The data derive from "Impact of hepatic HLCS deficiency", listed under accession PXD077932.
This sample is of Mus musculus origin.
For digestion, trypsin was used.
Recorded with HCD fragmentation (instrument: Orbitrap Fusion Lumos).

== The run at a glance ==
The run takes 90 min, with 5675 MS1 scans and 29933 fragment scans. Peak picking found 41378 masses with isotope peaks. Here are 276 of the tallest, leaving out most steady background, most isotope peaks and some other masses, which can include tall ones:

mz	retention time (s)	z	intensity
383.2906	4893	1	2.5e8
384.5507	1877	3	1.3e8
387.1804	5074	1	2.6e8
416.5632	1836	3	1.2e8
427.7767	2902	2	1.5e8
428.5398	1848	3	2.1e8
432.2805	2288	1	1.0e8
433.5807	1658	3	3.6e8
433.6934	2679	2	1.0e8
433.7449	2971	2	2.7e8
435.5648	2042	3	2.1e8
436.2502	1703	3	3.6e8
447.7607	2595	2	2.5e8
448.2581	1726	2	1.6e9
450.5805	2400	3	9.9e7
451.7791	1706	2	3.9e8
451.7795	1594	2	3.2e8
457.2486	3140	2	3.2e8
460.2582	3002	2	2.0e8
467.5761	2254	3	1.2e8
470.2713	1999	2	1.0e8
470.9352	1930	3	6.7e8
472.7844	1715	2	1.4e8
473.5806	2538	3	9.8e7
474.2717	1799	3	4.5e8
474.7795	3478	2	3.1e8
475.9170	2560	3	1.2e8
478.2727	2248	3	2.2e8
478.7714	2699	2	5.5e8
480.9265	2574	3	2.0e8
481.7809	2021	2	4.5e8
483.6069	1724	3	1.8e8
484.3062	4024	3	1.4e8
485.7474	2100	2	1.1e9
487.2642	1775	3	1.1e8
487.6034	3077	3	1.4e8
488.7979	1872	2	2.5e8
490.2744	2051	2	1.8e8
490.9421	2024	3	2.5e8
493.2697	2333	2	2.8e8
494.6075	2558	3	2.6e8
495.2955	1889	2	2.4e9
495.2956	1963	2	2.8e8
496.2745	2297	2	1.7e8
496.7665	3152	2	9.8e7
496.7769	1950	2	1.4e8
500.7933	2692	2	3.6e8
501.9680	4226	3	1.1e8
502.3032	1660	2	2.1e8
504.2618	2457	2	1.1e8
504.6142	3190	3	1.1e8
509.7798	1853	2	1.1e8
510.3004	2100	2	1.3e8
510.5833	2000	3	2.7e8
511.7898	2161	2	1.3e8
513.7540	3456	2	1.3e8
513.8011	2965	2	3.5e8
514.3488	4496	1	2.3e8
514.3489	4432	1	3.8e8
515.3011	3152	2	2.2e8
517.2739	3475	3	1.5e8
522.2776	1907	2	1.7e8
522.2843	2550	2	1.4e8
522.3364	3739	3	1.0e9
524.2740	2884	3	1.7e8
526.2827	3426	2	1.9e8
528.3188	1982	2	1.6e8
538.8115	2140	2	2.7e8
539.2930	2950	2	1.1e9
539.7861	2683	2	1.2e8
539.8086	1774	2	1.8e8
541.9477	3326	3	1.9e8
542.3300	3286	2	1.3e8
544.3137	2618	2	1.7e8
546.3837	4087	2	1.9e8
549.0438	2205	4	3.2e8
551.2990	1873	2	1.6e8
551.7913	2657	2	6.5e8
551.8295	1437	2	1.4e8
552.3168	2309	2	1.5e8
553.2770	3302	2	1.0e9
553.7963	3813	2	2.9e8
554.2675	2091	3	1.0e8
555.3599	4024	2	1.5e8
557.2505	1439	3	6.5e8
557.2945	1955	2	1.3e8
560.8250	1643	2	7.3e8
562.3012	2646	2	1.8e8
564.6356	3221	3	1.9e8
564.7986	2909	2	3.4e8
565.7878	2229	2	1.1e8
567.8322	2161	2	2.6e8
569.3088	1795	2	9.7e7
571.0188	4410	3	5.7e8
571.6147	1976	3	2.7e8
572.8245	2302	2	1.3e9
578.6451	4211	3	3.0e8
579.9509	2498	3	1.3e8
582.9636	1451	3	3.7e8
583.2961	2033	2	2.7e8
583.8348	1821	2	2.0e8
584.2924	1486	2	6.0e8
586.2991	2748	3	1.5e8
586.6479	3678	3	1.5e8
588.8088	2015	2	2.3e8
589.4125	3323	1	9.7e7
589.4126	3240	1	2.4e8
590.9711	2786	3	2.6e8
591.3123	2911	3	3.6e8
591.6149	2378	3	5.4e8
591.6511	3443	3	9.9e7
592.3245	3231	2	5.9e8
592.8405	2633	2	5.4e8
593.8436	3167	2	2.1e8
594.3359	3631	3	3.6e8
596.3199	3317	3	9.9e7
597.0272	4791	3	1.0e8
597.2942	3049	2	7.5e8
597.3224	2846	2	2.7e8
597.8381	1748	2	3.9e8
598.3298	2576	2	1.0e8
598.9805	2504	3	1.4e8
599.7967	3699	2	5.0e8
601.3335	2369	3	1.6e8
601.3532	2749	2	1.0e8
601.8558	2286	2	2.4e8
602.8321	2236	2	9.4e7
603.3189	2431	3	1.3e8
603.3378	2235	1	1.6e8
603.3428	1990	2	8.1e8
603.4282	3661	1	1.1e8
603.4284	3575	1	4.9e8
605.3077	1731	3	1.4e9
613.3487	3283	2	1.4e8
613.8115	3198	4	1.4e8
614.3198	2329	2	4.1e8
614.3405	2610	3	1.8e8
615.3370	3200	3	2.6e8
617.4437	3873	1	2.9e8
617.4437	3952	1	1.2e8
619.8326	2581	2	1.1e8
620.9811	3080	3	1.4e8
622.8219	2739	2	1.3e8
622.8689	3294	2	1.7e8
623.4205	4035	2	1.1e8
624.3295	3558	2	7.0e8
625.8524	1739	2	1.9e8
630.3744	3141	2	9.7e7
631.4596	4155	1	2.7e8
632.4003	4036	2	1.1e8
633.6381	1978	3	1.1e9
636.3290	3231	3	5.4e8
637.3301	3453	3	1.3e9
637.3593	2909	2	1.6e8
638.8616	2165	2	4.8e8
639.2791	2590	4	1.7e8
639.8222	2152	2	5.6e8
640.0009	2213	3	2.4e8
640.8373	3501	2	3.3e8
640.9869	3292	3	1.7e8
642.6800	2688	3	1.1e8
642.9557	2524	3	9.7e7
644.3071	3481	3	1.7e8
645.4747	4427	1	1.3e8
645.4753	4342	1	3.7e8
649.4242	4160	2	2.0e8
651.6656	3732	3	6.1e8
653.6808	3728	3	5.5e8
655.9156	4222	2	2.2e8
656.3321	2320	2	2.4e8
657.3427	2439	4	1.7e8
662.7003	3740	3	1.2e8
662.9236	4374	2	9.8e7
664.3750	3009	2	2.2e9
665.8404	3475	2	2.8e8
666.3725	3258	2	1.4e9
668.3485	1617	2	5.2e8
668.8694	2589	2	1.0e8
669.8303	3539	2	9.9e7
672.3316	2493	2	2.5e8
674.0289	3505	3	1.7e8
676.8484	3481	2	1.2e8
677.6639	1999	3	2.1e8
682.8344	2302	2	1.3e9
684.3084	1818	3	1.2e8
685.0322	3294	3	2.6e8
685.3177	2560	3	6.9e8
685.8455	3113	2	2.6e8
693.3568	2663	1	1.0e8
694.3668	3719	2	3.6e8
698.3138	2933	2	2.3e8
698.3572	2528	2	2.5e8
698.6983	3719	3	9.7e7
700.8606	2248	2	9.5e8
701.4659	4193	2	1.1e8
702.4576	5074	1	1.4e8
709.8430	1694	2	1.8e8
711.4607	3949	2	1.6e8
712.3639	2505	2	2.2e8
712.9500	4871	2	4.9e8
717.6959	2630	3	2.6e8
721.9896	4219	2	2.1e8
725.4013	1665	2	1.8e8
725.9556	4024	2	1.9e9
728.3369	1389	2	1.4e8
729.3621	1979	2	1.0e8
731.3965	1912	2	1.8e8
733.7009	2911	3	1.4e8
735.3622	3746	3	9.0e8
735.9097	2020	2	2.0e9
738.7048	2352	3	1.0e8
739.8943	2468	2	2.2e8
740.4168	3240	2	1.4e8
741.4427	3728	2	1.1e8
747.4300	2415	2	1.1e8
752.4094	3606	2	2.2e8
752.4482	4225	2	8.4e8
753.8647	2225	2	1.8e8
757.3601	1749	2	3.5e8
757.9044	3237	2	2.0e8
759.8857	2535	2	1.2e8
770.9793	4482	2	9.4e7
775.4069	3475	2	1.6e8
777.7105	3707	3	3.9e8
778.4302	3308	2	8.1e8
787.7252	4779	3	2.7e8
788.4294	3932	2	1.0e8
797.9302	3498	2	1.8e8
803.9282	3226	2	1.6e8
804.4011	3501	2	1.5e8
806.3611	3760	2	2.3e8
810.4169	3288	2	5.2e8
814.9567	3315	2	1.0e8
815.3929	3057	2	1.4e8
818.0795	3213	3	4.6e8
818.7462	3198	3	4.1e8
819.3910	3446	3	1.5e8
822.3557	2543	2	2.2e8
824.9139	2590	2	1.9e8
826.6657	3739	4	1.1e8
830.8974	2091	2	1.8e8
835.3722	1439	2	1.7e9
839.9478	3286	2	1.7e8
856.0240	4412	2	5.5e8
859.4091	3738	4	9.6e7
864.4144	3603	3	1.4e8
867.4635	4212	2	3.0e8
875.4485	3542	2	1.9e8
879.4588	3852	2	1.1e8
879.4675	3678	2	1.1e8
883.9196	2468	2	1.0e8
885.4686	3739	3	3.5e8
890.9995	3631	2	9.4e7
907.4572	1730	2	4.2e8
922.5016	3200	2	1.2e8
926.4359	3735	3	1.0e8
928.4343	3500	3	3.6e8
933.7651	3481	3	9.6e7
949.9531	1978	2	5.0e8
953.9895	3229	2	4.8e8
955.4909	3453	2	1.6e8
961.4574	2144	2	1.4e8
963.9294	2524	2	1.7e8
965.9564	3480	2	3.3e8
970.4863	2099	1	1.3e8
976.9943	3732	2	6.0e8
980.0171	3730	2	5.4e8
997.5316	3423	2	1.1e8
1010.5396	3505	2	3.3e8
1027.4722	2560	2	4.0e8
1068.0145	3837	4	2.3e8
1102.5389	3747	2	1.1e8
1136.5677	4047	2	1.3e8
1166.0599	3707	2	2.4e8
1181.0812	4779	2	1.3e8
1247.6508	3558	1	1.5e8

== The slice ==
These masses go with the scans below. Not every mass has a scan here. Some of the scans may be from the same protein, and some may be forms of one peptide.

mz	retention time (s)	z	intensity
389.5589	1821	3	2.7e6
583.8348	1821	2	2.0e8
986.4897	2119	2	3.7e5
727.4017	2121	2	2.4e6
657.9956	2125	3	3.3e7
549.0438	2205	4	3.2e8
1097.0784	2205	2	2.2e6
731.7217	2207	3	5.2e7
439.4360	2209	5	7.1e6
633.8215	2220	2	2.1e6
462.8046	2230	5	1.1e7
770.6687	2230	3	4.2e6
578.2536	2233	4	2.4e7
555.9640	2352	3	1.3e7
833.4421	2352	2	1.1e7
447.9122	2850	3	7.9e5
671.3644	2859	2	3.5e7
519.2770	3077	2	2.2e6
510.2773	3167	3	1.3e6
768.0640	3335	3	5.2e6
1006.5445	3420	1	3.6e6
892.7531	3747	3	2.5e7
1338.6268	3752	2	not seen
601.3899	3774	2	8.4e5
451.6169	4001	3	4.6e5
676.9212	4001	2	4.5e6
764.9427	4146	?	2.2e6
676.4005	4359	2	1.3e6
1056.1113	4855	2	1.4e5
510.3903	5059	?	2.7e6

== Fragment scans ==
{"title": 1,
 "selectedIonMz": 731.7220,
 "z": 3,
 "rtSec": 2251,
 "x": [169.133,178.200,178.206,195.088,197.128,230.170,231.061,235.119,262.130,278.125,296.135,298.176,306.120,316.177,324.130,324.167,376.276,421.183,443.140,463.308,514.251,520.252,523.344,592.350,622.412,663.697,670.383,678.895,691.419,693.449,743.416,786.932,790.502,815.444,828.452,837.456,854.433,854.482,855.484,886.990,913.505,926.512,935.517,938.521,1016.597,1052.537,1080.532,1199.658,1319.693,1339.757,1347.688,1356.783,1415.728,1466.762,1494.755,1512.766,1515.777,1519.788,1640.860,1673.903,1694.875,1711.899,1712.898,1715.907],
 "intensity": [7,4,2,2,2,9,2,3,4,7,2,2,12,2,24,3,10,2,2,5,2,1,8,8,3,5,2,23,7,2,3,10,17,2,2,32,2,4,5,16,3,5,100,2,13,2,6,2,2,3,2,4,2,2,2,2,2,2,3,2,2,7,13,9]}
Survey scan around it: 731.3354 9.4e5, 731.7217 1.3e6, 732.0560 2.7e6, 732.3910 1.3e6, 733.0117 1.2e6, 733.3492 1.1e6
Candidate: EGHPVTSEPSRPEPAVFK(tmt) (confidence 99%)
Fragment ions: int PV-28 at 169.133; int GH at 195.088; int PV at 197.128; cleaved tag at 230.170; int HP at 235.119; a3 at 296.135; int PVT at 298.176; b3-18 at 306.120; b3 at 324.130; y1 at 376.276; b4 at 421.183; int PVTSE at 514.251; b5 at 520.252; y2 at 523.344; y3 at 622.412; y10-17^2 at 670.383; y10^2 at 678.895; y4 at 693.449; y11^2 at 743.416; y12^2 at 786.932; y5 at 790.502; y13-18^2 at 828.452; y13^2 at 837.456; y14^2 at 886.990; y15-18^2 at 926.512; y15^2 at 935.517; y7 at 1016.597; y10-17 at 1339.757; y10 at 1356.783; y13 at 1673.903

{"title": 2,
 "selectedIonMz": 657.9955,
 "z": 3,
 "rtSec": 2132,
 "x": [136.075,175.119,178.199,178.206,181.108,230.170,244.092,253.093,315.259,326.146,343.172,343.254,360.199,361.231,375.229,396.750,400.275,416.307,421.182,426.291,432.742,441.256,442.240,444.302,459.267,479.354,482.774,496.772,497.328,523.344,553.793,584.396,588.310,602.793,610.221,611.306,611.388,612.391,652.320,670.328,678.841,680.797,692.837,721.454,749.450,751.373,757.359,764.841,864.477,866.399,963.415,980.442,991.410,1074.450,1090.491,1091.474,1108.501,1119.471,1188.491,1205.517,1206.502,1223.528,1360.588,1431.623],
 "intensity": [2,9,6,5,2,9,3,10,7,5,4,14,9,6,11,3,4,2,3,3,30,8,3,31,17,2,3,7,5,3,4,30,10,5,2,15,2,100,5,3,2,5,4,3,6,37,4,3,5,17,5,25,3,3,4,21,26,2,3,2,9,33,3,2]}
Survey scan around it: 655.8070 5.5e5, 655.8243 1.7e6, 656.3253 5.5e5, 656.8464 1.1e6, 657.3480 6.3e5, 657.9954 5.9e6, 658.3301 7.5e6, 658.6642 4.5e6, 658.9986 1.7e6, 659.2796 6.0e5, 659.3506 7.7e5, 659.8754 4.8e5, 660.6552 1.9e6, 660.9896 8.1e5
Candidate: (tmt)-ITPAHDQNDYEVGQR (confidence 99%)
Fragment ions: immonium Y at 136.075; y1 at 175.119; cleaved tag at 230.170; int DQ at 244.092; int HD at 253.093; a1 at 315.259; y3-17 at 343.172; b1 at 343.254; y3 at 360.199; b5^2 at 375.229; a2 at 416.307; int PAHD at 421.182; b2-18 at 426.291; b6^2 at 432.742; y4-18 at 441.256; y4-17 at 442.240; b2 at 444.302; y4 at 459.267; b7^2 at 496.772; b3-18 at 523.344; b8^2 at 553.793; a4 at 584.396; y5 at 588.310; b9-17^2 at 602.793; b9^2 at 611.306; b4 at 612.391; parent-17^3 at 652.320; y11^2 at 680.797; b10^2 at 692.837; a5 at 721.454; b5 at 749.450; y6 at 751.373; b11^2 at 757.359; y13^2 at 764.841; b6 at 864.477; y7 at 866.399; y8-17 at 963.415; y8 at 980.442; y9-18 at 1090.491; y9-17 at 1091.474; y9 at 1108.501; y10-18 at 1205.517; y10-17 at 1206.502; y10 at 1223.528; y11 at 1360.588; y12 at 1431.623

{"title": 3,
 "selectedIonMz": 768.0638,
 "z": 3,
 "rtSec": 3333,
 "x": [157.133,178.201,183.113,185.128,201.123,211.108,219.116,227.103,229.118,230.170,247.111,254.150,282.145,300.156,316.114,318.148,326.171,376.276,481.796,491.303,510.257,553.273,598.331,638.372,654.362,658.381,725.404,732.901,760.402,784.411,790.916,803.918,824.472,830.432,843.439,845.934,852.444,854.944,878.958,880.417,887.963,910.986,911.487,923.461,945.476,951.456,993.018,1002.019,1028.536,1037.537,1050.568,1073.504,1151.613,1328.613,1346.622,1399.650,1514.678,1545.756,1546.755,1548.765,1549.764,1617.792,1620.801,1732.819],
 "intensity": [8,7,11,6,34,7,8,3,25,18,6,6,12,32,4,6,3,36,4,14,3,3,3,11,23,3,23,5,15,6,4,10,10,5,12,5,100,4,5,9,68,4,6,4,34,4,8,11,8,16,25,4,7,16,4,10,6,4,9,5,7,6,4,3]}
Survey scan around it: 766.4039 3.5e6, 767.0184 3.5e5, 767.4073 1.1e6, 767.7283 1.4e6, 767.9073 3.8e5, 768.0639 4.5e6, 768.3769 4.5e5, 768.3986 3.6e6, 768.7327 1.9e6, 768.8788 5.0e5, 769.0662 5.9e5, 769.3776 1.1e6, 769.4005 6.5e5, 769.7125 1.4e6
Candidate: EVALDAPSPDRTPEVSFDK(tmt) (confidence 99%)
Fragment ions: int AL-28 at 157.133; int AL at 185.128; a2 at 201.123; b2-18 at 211.108; int PE at 227.103; b2 at 229.118; cleaved tag at 230.170; b3-18 at 282.145; b3 at 300.156; int PEV at 326.171; y1 at 376.276; y2 at 491.303; b5-18 at 510.257; int PSPDR at 553.273; y3 at 638.372; y9^2 at 654.362; y4 at 725.404; y11^2 at 760.402; y12^2 at 803.918; y5 at 824.472; y13-18^2 at 843.439; y13^2 at 852.444; y14-18^2 at 878.958; y14^2 at 887.963; y15^2 at 945.476; y16-18^2 at 993.018; y16^2 at 1002.019; y17-18^2 at 1028.536; y17^2 at 1037.537; y7 at 1050.568; y8 at 1151.613

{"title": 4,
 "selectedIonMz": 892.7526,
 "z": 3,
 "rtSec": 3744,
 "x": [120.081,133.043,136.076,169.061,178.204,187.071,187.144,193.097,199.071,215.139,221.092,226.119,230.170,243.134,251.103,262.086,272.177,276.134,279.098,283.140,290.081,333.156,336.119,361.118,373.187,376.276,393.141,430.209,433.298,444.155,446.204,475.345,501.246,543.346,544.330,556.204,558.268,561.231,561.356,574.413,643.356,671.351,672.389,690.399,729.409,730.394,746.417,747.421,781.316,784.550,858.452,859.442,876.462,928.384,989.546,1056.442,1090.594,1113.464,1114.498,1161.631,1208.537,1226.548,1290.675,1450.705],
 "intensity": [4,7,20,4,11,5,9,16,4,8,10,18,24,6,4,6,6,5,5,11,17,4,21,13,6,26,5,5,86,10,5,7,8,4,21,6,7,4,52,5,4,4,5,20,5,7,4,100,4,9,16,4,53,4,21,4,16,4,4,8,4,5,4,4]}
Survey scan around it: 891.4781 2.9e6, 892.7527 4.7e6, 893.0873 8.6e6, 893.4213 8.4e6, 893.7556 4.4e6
Candidate: GYDYGPQFQGIC(cam)EATLEGEQGK(tmt) (confidence 99%)
Fragment ions: immonium F at 120.081; immonium C(cam) at 133.043; immonium Y at 136.076; int EG-18 at 169.061; int EG at 187.071; int TL-28 at 187.144; a2 at 193.097; int TL at 215.139; b2 at 221.092; int PQ at 226.119; cleaved tag at 230.170; int LE at 243.134; int YD-28 at 251.103; int C(cam)E-28 at 262.086; int QF at 276.134; int YD at 279.098; int GPQ at 283.140; int C(cam)E at 290.081; int FQG at 333.156; b3 at 336.119; int C(cam)EA at 361.118; int PQF at 373.187; y1 at 376.276; int GPQF at 430.209; y2 at 433.298; int YGPQ at 446.204; int PQFQ at 501.246; y3-18 at 543.346; y3-17 at 544.330; b5 at 556.204; int PQFQG at 558.268; y3 at 561.356; int PQFQGI at 671.351; y4-18 at 672.389; y4 at 690.399; y5-18 at 729.409; y5-17 at 730.394; y5 at 747.421; b7 at 781.316; y6-18 at 858.452; y6-17 at 859.442; y6 at 876.462; b8 at 928.384; y7 at 989.546; b9 at 1056.442; y8 at 1090.594; b10 at 1113.464; y9 at 1161.631; b11-18 at 1208.537; b11 at 1226.548; y10 at 1290.675; y11 at 1450.705

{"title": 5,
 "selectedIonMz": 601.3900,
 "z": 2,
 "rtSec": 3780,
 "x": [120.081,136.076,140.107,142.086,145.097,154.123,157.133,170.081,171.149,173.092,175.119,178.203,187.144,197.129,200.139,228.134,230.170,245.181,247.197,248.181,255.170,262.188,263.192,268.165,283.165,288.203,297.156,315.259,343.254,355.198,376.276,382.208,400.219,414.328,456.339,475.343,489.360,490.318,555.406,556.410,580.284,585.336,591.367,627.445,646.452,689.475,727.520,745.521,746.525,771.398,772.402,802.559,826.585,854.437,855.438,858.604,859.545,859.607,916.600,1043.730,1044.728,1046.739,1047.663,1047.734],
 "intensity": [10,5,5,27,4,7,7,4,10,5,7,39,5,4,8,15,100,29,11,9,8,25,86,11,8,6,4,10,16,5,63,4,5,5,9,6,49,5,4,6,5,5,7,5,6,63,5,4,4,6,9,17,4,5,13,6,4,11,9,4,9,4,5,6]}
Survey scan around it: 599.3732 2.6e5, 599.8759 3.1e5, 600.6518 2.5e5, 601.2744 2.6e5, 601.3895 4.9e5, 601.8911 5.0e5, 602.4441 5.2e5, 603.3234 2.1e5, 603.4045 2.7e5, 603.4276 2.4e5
Candidate: ATLNLSLLK(tmt) (confidence 99%)
Fragment ions: a2 at 145.097; b2 at 173.092; cleaved tag at 230.170; b3-18 at 268.165; y1 at 376.276; b4-18 at 382.208; b4 at 400.219; y2 at 489.360; y4 at 689.475; y5 at 802.559; y6 at 916.600

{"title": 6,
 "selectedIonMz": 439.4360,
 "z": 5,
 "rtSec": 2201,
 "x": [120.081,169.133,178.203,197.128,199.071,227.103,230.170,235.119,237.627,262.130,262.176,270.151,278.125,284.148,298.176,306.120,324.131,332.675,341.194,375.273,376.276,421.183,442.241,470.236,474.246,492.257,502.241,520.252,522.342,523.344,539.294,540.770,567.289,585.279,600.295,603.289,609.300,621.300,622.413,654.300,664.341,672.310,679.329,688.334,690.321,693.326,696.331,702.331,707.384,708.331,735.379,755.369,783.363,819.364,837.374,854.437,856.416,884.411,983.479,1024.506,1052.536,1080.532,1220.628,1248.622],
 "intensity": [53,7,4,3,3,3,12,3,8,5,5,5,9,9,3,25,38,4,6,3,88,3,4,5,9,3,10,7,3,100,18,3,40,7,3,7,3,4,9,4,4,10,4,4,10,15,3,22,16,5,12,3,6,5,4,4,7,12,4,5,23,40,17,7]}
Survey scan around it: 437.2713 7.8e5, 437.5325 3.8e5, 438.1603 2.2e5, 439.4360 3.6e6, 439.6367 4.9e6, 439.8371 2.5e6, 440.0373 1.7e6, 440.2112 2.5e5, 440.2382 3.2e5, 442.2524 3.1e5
Same neutral mass as scan 1, at another charge. Shared peaks include scan 1's b3, b4, b5, y1, y2 and y3.
Candidate: EGHPVTSEPSRPEPAVFK(tmt) (confidence 99%)
Fragment ions: immonium F at 120.081; int PV-28 at 169.133; int PV at 197.128; int EP at 227.103; cleaved tag at 230.170; int HP at 235.119; y2^2 at 262.176; int PVT at 298.176; b3-18 at 306.120; b3 at 324.131; int PSR at 341.194; y1 at 376.276; b4 at 421.183; int EPSR at 470.236; a5 at 492.257; b5-18 at 502.241; b5 at 520.252; y2 at 523.344; int PSRPE at 567.289; b6-18 at 603.289; b6 at 621.300; y3 at 622.413; int PSRPEP at 664.341; b7-18 at 690.321; b13-18^2 at 693.326; b13^2 at 702.331; b7 at 708.331; b8-18 at 819.364; b8 at 837.374

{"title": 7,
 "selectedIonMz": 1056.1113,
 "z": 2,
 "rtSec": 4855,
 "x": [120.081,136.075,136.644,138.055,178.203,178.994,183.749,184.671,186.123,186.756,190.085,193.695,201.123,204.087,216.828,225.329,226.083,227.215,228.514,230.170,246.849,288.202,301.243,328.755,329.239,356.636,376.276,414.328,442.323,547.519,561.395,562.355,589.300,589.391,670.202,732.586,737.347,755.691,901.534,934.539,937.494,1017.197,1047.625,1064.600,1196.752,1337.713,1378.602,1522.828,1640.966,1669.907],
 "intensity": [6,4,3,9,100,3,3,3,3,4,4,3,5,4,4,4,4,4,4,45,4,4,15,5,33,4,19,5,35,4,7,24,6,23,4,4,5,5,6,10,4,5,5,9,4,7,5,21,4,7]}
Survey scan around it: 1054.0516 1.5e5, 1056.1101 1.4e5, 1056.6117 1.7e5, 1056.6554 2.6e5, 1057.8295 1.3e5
Candidate: (tmt)-VIFPGTGYLC(cam)LVWK(tmt) (confidence 99%)
Fragment ions: immonium F at 120.081; immonium Y at 136.075; cleaved tag at 230.170; a1 at 301.243; b1 at 329.239; y1 at 376.276; a2 at 414.328; b2 at 442.323; a3 at 561.395; y2 at 562.355; int PGTGYL at 589.300; b3 at 589.391; b7 at 901.534; y5 at 934.539; y6 at 1047.625; b8 at 1064.600; b10 at 1337.713; y11 at 1522.828; y12 at 1669.907

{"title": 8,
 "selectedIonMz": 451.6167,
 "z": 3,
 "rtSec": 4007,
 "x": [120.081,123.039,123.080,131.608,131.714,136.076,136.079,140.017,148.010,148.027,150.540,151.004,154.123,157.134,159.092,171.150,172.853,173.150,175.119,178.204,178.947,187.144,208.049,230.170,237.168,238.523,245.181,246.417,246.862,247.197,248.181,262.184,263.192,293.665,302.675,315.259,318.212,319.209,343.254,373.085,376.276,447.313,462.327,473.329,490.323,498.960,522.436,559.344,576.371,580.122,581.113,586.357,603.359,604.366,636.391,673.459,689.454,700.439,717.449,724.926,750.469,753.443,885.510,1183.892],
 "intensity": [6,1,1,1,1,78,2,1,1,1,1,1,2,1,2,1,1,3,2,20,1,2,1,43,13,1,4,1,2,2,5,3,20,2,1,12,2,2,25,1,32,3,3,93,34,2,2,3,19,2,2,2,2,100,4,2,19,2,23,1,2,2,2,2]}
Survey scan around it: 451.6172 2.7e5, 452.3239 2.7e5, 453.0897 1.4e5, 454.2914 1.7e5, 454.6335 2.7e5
Candidate: (tmt)-IFNLYPK(tmt) (confidence 95%)
Fragment ions: immonium F at 120.081; immonium Y at 136.076; cleaved tag at 230.170; y2^2 at 237.168; a1 at 315.259; b1 at 343.254; y1 at 376.276; a2 at 462.327; y2 at 473.329; b2 at 490.323; a3 at 576.371; b3-18 at 586.357; b3 at 604.366; y3 at 636.391; a4 at 689.454; b4 at 717.449

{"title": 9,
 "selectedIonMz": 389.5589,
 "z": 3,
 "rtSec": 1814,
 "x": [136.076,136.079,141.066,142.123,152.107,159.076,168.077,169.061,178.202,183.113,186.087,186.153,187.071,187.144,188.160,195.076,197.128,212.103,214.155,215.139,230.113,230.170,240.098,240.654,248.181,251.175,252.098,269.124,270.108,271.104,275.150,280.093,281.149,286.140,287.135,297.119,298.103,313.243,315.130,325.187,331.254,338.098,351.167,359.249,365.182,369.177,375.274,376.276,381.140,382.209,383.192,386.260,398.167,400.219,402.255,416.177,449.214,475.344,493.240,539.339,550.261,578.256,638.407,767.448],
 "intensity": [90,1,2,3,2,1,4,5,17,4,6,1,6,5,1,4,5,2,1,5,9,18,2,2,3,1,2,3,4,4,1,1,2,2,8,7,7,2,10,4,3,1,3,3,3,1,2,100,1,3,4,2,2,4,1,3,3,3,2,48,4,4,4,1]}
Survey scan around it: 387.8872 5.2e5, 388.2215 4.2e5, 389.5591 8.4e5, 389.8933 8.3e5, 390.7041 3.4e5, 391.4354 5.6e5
Candidate: LTQGEVYK(tmt) (confidence 99%)
Fragment ions: immonium Y at 136.076; int GE-28 at 159.076; int GE-18 at 169.061; int QG at 186.087; int GE at 187.071; a2 at 187.144; b2-18 at 197.128; int TQ-18 at 212.103; b2 at 215.139; int TQ at 230.113; cleaved tag at 230.170; int TQG-18 at 269.124; int GEV at 286.140; int TQG at 287.135; int QGE-18 at 297.119; int QGE at 315.130; b3-18 at 325.187; y1-17 at 359.249; y1 at 376.276; b4-18 at 382.209; b4-17 at 383.192; b4 at 400.219; int TQGE at 416.177; y2 at 539.339; y3 at 638.407; y4 at 767.448

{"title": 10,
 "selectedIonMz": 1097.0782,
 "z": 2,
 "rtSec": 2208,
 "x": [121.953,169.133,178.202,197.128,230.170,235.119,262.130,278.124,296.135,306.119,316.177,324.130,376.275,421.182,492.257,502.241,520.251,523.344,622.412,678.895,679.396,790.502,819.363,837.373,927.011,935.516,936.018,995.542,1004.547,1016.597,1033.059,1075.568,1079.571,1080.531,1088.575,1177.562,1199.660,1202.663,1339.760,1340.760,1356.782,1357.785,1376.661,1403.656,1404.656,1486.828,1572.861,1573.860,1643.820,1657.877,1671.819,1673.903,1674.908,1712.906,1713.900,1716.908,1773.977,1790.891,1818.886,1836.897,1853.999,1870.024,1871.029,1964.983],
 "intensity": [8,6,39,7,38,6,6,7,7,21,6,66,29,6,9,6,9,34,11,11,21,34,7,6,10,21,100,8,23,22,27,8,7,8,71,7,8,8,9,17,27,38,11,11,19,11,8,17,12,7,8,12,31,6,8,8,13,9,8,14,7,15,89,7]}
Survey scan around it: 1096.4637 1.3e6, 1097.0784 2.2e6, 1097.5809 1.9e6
The same neutral mass as scan 6, in a different charge state and at about the same time. The peaks in common include scan 6's b3, b4, b5, b8, y1, y2 and y3.
Candidate: EGHPVTSEPSRPEPAVFK(tmt) (confidence 99%)
Fragment ions: int PV-28 at 169.133; int PV at 197.128; cleaved tag at 230.170; int HP at 235.119; a3 at 296.135; b3-18 at 306.119; b3 at 324.130; y1 at 376.275; b4 at 421.182; a5 at 492.257; b5-18 at 502.241; b5 at 520.251; y2 at 523.344; y3 at 622.412; y10^2 at 678.895; y5 at 790.502; b8-18 at 819.363; b8 at 837.373; y15-17^2 at 927.011; y15^2 at 935.516; y7 at 1016.597; parent-17^2 at 1088.575; b11 at 1177.562; y10-17 at 1339.760; y10 at 1356.782; y10 isotope at 1357.785; b13 at 1403.656; y12 at 1572.861; y13 at 1673.903; y15 at 1870.024

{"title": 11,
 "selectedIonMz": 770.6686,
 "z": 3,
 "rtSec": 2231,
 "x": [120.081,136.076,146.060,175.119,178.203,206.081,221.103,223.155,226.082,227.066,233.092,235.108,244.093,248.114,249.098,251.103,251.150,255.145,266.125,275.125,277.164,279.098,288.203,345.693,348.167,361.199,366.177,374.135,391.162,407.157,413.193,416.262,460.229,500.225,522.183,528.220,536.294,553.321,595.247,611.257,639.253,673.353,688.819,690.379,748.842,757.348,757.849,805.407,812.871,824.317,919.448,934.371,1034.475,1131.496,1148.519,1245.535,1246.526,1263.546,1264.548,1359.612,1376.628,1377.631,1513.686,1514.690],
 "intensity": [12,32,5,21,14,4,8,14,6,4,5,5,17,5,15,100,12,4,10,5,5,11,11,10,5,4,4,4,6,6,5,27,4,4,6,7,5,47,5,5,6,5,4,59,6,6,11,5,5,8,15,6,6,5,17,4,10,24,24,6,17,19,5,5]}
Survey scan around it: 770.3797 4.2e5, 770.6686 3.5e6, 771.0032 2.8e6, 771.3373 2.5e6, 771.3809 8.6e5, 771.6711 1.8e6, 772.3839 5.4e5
Candidate: DYQDFQHLDNDNDHHQLR (confidence 99%)
Fragment ions: immonium F at 120.081; immonium Y at 136.076; y1 at 175.119; int HL-28 at 223.155; int QD at 244.093; a2 at 251.103; int HL at 251.150; int QH at 266.125; int HH at 275.125; y4^2 at 277.164; b2 at 279.098; y2 at 288.203; y5^2 at 345.693; int HLD at 366.177; int QDF at 391.162; b3 at 407.157; int FQH at 413.193; y3 at 416.262; y7^2 at 460.229; b4 at 522.183; int DFQH at 528.220; y4-17 at 536.294; y4 at 553.321; y5-17 at 673.353; y11^2 at 688.819; y5 at 690.379; y12-17^2 at 748.842; y12^2 at 757.348; y12^2 isotope at 757.849; y6 at 805.407; y13-17^2 at 812.871; y7 at 919.448; b7 at 934.371; y8 at 1034.475; y9-17 at 1131.496; y9 at 1148.519; y10-18 at 1245.535; y10-17 at 1246.526; y10 at 1263.546; y10 isotope at 1264.548; y11-17 at 1359.612; y11 at 1376.628; y11 isotope at 1377.631; y12 at 1513.686; y12 isotope at 1514.690

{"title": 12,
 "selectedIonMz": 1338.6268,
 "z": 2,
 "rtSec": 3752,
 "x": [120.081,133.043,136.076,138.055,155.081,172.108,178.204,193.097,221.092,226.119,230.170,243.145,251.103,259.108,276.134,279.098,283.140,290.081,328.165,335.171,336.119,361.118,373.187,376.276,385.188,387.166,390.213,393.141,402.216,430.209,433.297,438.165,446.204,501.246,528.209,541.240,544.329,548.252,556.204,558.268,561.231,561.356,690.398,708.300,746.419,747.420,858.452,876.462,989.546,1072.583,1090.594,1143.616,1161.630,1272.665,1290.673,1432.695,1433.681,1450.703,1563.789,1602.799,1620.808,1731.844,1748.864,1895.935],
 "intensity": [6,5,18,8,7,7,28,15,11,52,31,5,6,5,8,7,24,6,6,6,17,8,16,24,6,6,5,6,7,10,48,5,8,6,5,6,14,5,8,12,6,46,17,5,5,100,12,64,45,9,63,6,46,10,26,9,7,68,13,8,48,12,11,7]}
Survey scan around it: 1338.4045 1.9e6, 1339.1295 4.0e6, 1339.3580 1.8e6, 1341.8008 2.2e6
The same neutral mass as scan 4, in a different charge state and at about the same time. The peaks in common include scan 4's y4, y5, y6, y7, y8, y9, y10 and y11.
Candidate: GYDYGPQFQGIC(cam)EATLEGEQGK(tmt) (confidence 99%)
Fragment ions: immonium F at 120.081; immonium C(cam) at 133.043; immonium Y at 136.076; int GP at 155.081; a2 at 193.097; b2 at 221.092; int PQ at 226.119; cleaved tag at 230.170; int YD-28 at 251.103; int QF at 276.134; int YD at 279.098; int GPQ at 283.140; int C(cam)E at 290.081; b3 at 336.119; int C(cam)EA at 361.118; int PQF at 373.187; y1 at 376.276; int GPQF at 430.209; y2 at 433.297; int YGPQ at 446.204; int PQFQ at 501.246; a5 at 528.209; y3-17 at 544.329; b5 at 556.204; int PQFQG at 558.268; y3 at 561.356; y4 at 690.398; y5 at 747.420; y6-18 at 858.452; y6 at 876.462; y7 at 989.546; y8-18 at 1072.583; y8 at 1090.594; y9-18 at 1143.616; y9 at 1161.630; y10-18 at 1272.665; y10 at 1290.673; y11-18 at 1432.695; y11-17 at 1433.681; y11 at 1450.703; y12 at 1563.789; y13-18 at 1602.799; y13 at 1620.808; y14-17 at 1731.844; y14 at 1748.864; y15 at 1895.935

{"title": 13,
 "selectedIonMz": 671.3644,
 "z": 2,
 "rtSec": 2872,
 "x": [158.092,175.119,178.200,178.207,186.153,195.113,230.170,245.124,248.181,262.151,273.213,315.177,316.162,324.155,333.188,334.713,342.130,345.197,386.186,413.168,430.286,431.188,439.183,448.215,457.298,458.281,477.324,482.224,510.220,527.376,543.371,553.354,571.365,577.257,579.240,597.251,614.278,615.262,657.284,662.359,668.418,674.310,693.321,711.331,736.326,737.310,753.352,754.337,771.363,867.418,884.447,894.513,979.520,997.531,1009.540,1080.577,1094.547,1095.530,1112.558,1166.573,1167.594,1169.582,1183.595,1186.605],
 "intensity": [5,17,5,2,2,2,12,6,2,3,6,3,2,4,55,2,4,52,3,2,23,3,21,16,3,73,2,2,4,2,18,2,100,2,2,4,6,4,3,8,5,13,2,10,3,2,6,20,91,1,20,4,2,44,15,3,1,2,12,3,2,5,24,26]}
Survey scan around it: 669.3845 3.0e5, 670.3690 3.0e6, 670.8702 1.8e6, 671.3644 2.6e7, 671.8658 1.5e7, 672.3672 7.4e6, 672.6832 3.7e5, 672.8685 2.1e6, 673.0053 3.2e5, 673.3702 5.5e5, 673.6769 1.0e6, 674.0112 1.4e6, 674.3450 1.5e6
Candidate: (tmt)-DLLPPEDASR (confidence 99%)
Fragment ions: y1-17 at 158.092; y1 at 175.119; int PP at 195.113; cleaved tag at 230.170; y2-17 at 245.124; y2 at 262.151; y3-18 at 315.177; y3-17 at 316.162; int PPE at 324.155; y3 at 333.188; int PED at 342.130; b1 at 345.197; y7^2 at 386.186; int PEDA at 413.168; a2 at 430.286; y4-17 at 431.188; int PPED at 439.183; y4 at 448.215; b2 at 458.281; int PPEDA at 510.220; a3 at 543.371; b3-18 at 553.354; b3 at 571.365; y5 at 577.257; int PPEDAS at 597.251; y6-17 at 657.284; parent-18^2 at 662.359; b4 at 668.418; y6 at 674.310; y7-18 at 753.352; y7-17 at 754.337; y7 at 771.363; y8-17 at 867.418; y8 at 884.447; b6 at 894.513; y9-18 at 979.520; y9 at 997.531; b7 at 1009.540; b8 at 1080.577

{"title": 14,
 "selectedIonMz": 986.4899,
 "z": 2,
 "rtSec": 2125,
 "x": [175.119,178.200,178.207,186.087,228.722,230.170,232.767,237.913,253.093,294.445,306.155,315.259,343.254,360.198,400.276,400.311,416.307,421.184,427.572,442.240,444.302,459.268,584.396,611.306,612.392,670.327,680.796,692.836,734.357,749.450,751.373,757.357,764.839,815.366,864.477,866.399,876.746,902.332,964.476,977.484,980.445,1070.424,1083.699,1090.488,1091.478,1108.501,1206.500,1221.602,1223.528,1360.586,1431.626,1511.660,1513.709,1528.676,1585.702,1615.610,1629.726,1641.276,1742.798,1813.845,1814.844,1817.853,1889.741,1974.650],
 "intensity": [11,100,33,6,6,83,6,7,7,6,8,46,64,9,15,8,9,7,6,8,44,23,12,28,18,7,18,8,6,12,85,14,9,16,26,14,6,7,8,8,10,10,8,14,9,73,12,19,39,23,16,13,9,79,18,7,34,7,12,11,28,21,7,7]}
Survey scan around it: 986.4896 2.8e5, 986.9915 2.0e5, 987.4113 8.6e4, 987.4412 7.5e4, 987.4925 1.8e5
Same neutral mass as scan 2, in a different charge state and at about the same time. Shared peaks include that scan's y7, y8, y9, y10, y11, y11^2, y12 and y13^2.
Candidate: (tmt)-ITPAHDQNDYEVGQR (confidence 99%)
Fragment ions: y1 at 175.119; int GQ at 186.087; cleaved tag at 230.170; int HD at 253.093; int PAH at 306.155; a1 at 315.259; b1 at 343.254; y3 at 360.198; a2 at 416.307; int PAHD at 421.184; y4-17 at 442.240; b2 at 444.302; y4 at 459.268; a4 at 584.396; b9^2 at 611.306; b4 at 612.392; y11^2 at 680.796; b10^2 at 692.836; b5 at 749.450; y6 at 751.373; b11^2 at 757.357; y13^2 at 764.839; y14^2 at 815.366; b6 at 864.477; y7 at 866.399; parent-18^2 at 977.484; y8 at 980.445; y9-18 at 1090.488; y9-17 at 1091.478; y9 at 1108.501; y10-17 at 1206.500; b9 at 1221.602; y10 at 1223.528; y11 at 1360.586; y12 at 1431.626; y13-17 at 1511.660; b11 at 1513.709; y13 at 1528.676; y14 at 1629.726

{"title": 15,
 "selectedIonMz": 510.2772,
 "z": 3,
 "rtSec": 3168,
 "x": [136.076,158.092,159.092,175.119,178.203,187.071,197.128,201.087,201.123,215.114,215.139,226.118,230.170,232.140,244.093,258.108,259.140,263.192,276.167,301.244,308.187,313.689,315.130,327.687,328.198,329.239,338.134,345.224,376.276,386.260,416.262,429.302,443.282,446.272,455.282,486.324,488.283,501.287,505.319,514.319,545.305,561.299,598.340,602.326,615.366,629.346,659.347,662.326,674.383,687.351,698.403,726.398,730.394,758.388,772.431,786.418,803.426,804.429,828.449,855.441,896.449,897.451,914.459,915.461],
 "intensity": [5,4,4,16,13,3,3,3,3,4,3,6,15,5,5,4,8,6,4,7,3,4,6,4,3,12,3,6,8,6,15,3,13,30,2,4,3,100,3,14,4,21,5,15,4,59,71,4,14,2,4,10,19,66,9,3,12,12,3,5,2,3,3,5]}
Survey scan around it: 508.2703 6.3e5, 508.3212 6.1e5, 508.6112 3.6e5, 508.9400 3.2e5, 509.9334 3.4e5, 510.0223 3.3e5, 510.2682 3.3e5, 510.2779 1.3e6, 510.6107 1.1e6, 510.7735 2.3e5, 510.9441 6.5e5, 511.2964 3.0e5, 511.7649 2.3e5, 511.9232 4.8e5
Candidate: (tmt)-VGDPQELN(deam)GITR (confidence 99%)
Fragment ions: y1-17 at 158.092; y1 at 175.119; cleaved tag at 230.170; y2-17 at 259.140; y2 at 276.167; a1 at 301.244; b1 at 329.239; b2 at 386.260; y4 at 446.272; b3 at 501.287; y5 at 561.299; b4 at 598.340; y6 at 674.383; a5 at 698.403; b5 at 726.398; y7 at 803.426; y7 isotope at 804.429; b6 at 855.441; y8-17 at 914.459

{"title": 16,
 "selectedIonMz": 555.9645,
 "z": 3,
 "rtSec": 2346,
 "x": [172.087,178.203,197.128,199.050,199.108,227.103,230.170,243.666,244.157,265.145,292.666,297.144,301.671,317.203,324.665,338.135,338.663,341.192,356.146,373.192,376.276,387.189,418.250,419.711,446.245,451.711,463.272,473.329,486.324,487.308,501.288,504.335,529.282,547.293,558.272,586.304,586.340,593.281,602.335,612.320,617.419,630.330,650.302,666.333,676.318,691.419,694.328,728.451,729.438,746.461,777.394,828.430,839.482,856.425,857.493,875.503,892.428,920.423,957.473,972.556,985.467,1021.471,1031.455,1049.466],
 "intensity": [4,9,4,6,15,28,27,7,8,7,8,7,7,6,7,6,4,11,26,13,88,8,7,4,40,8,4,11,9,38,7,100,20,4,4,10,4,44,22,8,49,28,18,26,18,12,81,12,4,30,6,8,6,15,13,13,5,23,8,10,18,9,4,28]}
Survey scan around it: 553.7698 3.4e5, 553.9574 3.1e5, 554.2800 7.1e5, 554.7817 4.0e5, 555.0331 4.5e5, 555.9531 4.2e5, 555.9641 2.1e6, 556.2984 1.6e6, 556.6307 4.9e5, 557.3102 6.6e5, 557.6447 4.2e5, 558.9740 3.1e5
Candidate: (tmt)-SEM(ox)TPEELQK(tmt) (confidence 99%)
Fragment ions: int TP at 199.108; int PE at 227.103; cleaved tag at 230.170; y2-17^2 at 244.157; b1 at 317.203; int PEE-18 at 338.135; int PEE at 356.146; y1 at 376.276; a2 at 418.250; b2 at 446.245; y2-18 at 486.324; y2-17 at 487.308; y2 at 504.335; b3-64 at 529.282; b3 at 593.281; y3 at 617.419; b4-64 at 630.330; y9-18^2 at 666.333; b4-18 at 676.318; b4 at 694.328; y4-18 at 728.451; y4-17 at 729.438; y4 at 746.461; b6-64 at 856.425; y5-18 at 857.493; y5 at 875.503; a6 at 892.428; b6 at 920.423; y6 at 972.556; b7-64 at 985.467; a7 at 1021.471; b7-18 at 1031.455; b7 at 1049.466

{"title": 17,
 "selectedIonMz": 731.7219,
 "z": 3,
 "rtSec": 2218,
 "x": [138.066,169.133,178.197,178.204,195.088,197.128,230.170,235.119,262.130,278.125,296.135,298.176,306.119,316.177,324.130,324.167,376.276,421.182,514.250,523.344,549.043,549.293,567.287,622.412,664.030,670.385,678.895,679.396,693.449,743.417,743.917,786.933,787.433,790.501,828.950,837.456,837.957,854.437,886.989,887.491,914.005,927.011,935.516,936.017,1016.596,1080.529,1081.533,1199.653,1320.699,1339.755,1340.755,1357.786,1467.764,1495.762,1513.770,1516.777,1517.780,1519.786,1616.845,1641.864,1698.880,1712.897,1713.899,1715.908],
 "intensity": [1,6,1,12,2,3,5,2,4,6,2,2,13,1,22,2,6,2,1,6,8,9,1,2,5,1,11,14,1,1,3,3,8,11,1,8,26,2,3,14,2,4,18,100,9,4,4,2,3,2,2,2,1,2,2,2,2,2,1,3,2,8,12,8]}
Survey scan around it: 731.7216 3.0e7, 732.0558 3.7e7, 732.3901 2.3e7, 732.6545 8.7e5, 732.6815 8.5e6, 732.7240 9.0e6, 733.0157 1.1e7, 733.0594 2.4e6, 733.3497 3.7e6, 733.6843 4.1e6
The same neutral mass as scan 6, at another charge and at about the same time. Shared peaks include that scan's b3, b4, y1, y2 and y3.
Candidate: EGHPVTSEPSRPEPAVFK(tmt) (confidence 99%)
Fragment ions: cleaved tag at 230.170; a3 at 296.135; int PVT at 298.176; b3-18 at 306.119; b3 at 324.130; y1 at 376.276; b4 at 421.182; int PVTSE at 514.250; y2 at 523.344; int PSRPE at 567.287; y3 at 622.412; y10-17^2 at 670.385; y10^2 at 678.895; y10^2 isotope at 679.396; y4 at 693.449; y11^2 at 743.417; y12^2 at 786.933; y5 at 790.501; y13-17^2 at 828.950; y13^2 at 837.456; y14^2 at 886.989; y15-17^2 at 927.011; y15^2 at 935.516; y7 at 1016.596; y10-17 at 1339.755; y10-17 isotope at 1340.755

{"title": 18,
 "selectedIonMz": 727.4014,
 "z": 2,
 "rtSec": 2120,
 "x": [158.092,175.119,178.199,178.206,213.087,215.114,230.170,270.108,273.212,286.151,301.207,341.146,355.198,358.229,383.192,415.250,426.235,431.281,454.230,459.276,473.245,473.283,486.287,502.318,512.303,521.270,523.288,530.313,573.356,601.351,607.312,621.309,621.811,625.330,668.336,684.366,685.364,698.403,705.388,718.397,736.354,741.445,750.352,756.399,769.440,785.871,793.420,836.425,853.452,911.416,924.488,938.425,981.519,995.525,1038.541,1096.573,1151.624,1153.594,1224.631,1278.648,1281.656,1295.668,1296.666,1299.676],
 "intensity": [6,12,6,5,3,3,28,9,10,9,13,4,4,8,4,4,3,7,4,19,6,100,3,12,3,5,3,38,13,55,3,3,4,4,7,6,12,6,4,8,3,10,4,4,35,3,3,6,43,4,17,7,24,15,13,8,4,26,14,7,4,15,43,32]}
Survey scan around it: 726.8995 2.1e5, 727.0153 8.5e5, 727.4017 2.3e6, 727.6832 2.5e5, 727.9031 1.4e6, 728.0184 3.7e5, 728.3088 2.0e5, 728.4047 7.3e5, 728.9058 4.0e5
Candidate: (tmt)-AGTAAPAPDGLAGR (confidence 99%)
Fragment ions: y1-17 at 158.092; y1 at 175.119; int PD at 213.087; y2-17 at 215.114; cleaved tag at 230.170; int PDG at 270.108; a1 at 273.212; y3-17 at 286.151; b1 at 301.207; int APDG at 341.146; b2 at 358.229; int PDGL at 383.192; a3 at 431.281; y10-17^2 at 454.230; b3 at 459.276; y5 at 473.283; a4 at 502.318; b4-18 at 512.303; b4 at 530.313; a5 at 573.356; b5 at 601.351; y7-17 at 668.336; y7 at 685.364; b6 at 698.403; parent-18^2 at 718.397; a7 at 741.445; y8 at 756.399; b7 at 769.440; y9-17 at 836.425; y9 at 853.452; y10 at 924.488; b9 at 981.519; y11 at 995.525; b10 at 1038.541; y12 at 1096.573; b11 at 1151.624; y13 at 1153.594

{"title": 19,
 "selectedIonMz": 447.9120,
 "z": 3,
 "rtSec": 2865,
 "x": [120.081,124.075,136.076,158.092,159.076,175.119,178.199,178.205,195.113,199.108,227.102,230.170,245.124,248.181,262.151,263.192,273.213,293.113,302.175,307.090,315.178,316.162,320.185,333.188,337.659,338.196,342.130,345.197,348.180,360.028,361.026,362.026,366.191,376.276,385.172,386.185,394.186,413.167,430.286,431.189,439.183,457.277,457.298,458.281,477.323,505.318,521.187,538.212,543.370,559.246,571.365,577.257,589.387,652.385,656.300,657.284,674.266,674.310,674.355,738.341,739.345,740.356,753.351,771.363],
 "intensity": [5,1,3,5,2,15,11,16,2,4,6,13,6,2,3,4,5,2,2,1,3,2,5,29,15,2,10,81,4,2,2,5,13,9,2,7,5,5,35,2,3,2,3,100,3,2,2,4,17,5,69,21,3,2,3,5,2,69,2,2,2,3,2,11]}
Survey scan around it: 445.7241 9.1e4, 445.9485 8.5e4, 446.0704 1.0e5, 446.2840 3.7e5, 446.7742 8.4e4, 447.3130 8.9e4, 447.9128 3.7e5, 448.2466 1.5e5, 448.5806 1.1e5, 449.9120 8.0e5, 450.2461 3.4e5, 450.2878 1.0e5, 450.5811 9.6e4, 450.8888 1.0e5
The same neutral mass as scan 13, at another charge and at about the same time. Recurring here: that scan's b3, y1, y2, y3, y5, y6, y7 and y7^2.
Candidate: (tmt)-DLLPPEDASR (confidence 99%)
Fragment ions: y1-17 at 158.092; int AS at 159.076; y1 at 175.119; int PP at 195.113; int PE-28 at 199.108; int PE at 227.102; cleaved tag at 230.170; y2-17 at 245.124; y2 at 262.151; y3-18 at 315.178; y3-17 at 316.162; y3 at 333.188; y6^2 at 337.659; int PED at 342.130; b1 at 345.197; y7^2 at 386.185; int PEDA at 413.167; a2 at 430.286; y4-17 at 431.189; int PPED at 439.183; b2 at 458.281; a3 at 543.370; y5-18 at 559.246; b3 at 571.365; y5 at 577.257; y6-18 at 656.300; y6-17 at 657.284; y6 at 674.310; y7-18 at 753.351; y7 at 771.363

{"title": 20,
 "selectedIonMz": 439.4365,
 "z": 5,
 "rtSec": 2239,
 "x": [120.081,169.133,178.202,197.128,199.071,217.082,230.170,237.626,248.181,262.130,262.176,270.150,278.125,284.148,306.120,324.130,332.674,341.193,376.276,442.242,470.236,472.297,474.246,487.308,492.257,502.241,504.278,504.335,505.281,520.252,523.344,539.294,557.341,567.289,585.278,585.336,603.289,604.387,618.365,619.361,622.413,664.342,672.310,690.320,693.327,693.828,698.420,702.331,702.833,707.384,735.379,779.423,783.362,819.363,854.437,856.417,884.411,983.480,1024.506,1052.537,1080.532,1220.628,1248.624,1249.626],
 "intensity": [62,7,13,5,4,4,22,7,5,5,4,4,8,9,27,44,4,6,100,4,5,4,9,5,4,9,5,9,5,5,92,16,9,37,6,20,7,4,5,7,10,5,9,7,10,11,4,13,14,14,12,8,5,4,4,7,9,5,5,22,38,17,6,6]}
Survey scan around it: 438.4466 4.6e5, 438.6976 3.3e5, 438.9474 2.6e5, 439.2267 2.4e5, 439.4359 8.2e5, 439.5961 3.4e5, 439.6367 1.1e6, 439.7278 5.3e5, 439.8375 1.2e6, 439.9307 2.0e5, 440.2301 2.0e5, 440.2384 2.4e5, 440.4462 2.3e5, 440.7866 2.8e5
Same neutral mass as scan 1, in a different charge state and at about the same time. Recurring here: scan 1's b3, b5, y1, y2 and y3.
Candidate: EGHPVTSEPSRPEPAVFK(tmt) (confidence 90%)
Fragment ions: immonium F at 120.081; int PV-28 at 169.133; int PV at 197.128; int SE-18 at 199.071; int SE at 217.082; cleaved tag at 230.170; y2^2 at 262.176; b3-18 at 306.120; b3 at 324.130; int PSR at 341.193; y1 at 376.276; int EPSR at 470.236; a5 at 492.257; b5-18 at 502.241; b5 at 520.252; y2 at 523.344; int PSRPE at 567.289; b6-18 at 603.289; y3 at 622.413; int PSRPEP at 664.342; b7-18 at 690.320; b13-18^2 at 693.327; b13-18^2 isotope at 693.828; b13^2 at 702.331; b13^2 isotope at 702.833; b8-18 at 819.363

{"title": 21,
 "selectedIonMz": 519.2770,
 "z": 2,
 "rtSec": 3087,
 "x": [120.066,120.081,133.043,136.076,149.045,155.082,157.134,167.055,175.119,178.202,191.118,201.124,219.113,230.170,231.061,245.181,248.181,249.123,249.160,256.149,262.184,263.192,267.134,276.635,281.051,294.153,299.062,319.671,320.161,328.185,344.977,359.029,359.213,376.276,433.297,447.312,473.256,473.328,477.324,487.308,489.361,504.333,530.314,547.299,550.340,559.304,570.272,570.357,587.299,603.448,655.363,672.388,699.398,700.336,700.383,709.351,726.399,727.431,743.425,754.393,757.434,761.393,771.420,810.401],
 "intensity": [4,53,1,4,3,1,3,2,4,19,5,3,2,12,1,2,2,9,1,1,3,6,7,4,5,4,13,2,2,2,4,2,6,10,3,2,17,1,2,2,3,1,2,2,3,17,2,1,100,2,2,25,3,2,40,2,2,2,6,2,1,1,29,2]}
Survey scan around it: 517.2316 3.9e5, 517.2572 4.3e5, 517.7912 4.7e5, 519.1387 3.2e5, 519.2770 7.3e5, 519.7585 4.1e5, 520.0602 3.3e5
Candidate: (tmt)-ENNIAFT (confidence 99%)
Fragment ions: y1 at 120.066; immonium F at 120.081; int AF-28 at 191.118; int AF at 219.113; cleaved tag at 230.170; y2-18 at 249.123; y2 at 267.134; y3-18 at 320.161; b1 at 359.213; b2 at 473.256; a3 at 559.304; b3-17 at 570.272; b3 at 587.299; a4 at 672.388; b4 at 700.383; a5 at 743.425; b5-17 at 754.393; b5 at 771.420

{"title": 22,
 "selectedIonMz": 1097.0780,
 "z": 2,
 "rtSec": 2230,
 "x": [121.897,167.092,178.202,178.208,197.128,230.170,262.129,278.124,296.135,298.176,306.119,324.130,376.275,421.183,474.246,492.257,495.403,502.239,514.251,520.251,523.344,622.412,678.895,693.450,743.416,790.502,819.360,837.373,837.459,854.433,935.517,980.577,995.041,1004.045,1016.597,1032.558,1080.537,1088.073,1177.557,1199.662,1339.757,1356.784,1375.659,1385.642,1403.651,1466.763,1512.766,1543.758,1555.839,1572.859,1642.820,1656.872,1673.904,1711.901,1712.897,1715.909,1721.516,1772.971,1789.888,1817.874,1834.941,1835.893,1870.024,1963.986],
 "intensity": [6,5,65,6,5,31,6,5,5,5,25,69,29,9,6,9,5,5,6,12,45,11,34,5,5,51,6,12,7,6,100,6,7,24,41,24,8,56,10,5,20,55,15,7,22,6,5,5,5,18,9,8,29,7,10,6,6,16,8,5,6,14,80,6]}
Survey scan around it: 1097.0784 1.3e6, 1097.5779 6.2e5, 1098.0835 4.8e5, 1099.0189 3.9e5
The same precursor as scan 10 and at about the same time. The peaks in common include that scan's y5, y7, y10, y10^2, y12, y13, y15 and y15^2.
Candidate: EGHPVTSEPSRPEPAVFK(tmt) (confidence 99%)
Fragment ions: int PV at 197.128; cleaved tag at 230.170; a3 at 296.135; int PVT at 298.176; b3-18 at 306.119; b3 at 324.130; y1 at 376.275; b4 at 421.183; a5 at 492.257; b5-18 at 502.239; int PVTSE at 514.251; b5 at 520.251; y2 at 523.344; y3 at 622.412; y10^2 at 678.895; y4 at 693.450; y11^2 at 743.416; y5 at 790.502; b8-18 at 819.360; b8 at 837.373; y13^2 at 837.459; y15^2 at 935.517; y16-18^2 at 995.041; y16^2 at 1004.045; y7 at 1016.597; y17^2 at 1032.558; parent-18^2 at 1088.073; b11 at 1177.557; y10-17 at 1339.757; y10 at 1356.784; a13 at 1375.659; b13-18 at 1385.642; b13 at 1403.651; y12-17 at 1555.839; y12 at 1572.859; y13-17 at 1656.872; y13 at 1673.904; y14 at 1772.971; a17 at 1789.888; b17 at 1817.874; y15 at 1870.024

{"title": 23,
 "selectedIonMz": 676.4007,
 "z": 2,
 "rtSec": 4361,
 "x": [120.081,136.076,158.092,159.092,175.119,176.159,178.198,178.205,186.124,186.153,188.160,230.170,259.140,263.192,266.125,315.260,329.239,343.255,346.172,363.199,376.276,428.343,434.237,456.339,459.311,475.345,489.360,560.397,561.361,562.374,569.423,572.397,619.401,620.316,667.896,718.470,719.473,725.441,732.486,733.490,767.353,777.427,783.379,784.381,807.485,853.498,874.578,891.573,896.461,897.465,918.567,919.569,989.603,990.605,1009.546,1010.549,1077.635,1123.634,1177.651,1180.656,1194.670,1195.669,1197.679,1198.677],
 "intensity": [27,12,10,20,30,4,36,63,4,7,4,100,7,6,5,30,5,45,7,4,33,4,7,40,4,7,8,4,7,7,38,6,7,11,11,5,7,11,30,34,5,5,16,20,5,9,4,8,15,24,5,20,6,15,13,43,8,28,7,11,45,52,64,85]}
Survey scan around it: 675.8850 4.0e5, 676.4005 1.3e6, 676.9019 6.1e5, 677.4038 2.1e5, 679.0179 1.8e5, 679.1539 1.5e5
Candidate: (tmt)-LLIYWASTR (confidence 99%)
Fragment ions: immonium Y at 136.076; y1-17 at 158.092; immonium W at 159.092; y1 at 175.119; cleaved tag at 230.170; y2-17 at 259.140; a1 at 315.260; b1 at 343.255; y3-17 at 346.172; y3 at 363.199; a2 at 428.343; y4 at 434.237; b2 at 456.339; b3 at 569.423; y5 at 620.316; b4 at 732.486; y6 at 783.379; y7 at 896.461; b5 at 918.567; b6 at 989.603; y8 at 1009.546

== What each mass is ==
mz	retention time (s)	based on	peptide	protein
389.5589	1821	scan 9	LTQGEVYK(tmt)	Fasn
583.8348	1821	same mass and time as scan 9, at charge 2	LTQGEVYK(tmt)	Fasn
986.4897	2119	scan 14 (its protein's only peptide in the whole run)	(tmt)-ITPAHDQNDYEVGQR	Vars1 (rests on one peptide)
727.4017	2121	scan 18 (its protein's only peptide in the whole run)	(tmt)-AGTAAPAPDGLAGR	Dpy19l1 (rests on one peptide)
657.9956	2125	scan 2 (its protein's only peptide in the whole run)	(tmt)-ITPAHDQNDYEVGQR	Vars1 (rests on one peptide)
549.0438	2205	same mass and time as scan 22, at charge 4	EGHPVTSEPSRPEPAVFK(tmt)	Tst
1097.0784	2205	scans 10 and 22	EGHPVTSEPSRPEPAVFK(tmt)	Tst
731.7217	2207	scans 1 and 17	EGHPVTSEPSRPEPAVFK(tmt)	Tst
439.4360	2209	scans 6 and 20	EGHPVTSEPSRPEPAVFK(tmt)	Tst
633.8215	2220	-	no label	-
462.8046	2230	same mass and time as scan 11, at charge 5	DYQDFQHLDNDNDHHQLR	Asgr1
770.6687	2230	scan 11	DYQDFQHLDNDNDHHQLR	Asgr1
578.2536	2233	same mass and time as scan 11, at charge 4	DYQDFQHLDNDNDHHQLR	Asgr1
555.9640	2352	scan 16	(tmt)-SEM(ox)TPEELQK(tmt)	Snrpd2
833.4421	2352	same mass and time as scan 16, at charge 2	(tmt)-SEM(ox)TPEELQK(tmt)	Snrpd2
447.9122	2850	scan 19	(tmt)-DLLPPEDASR	Dpys
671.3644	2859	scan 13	(tmt)-DLLPPEDASR	Dpys
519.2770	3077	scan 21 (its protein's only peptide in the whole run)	(tmt)-ENNIAFT	Mrps31 (rests on one peptide)
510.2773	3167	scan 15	(tmt)-VGDPQELN(deam)GITR	Fasn
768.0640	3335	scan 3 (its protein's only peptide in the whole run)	EVALDAPSPDRTPEVSFDK(tmt)	Ndufaf1 (rests on one peptide)
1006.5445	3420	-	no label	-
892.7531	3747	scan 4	GYDYGPQFQGIC(cam)EATLEGEQGK(tmt)	Fasn
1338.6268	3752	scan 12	GYDYGPQFQGIC(cam)EATLEGEQGK(tmt)	Fasn
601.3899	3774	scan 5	ATLNLSLLK(tmt)	Tst
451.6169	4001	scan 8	(tmt)-IFNLYPK(tmt)	Dpys
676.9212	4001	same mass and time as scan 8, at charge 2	(tmt)-IFNLYPK(tmt)	Dpys
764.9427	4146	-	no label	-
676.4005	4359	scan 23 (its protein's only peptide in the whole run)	(tmt)-LLIYWASTR	Igkv8-30 (rests on one peptide)
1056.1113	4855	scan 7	(tmt)-VIFPGTGYLC(cam)LVWK(tmt)	Fasn
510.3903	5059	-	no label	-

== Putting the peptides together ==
- Scans 1, 5, 6, 10, 17, 20 and 22: 2 peptides of Thiosulfate sulfurtransferase (Tst, P52196). These scans cover residues 137-163 of its 297 residues.
- Scans 4, 7, 9, 12 and 15: 4 peptides of Fatty acid synthase (Fasn, P19096). These scans cover residues 299-310, 884-897, 986-993 and 999-1020 of its 2504 residues.
- Scans 8, 13 and 19: 2 peptides of Dihydropyrimidinase (Dpys, Q9EQF5). These scans cover residues 38-47 and 385-391 of its 519 residues.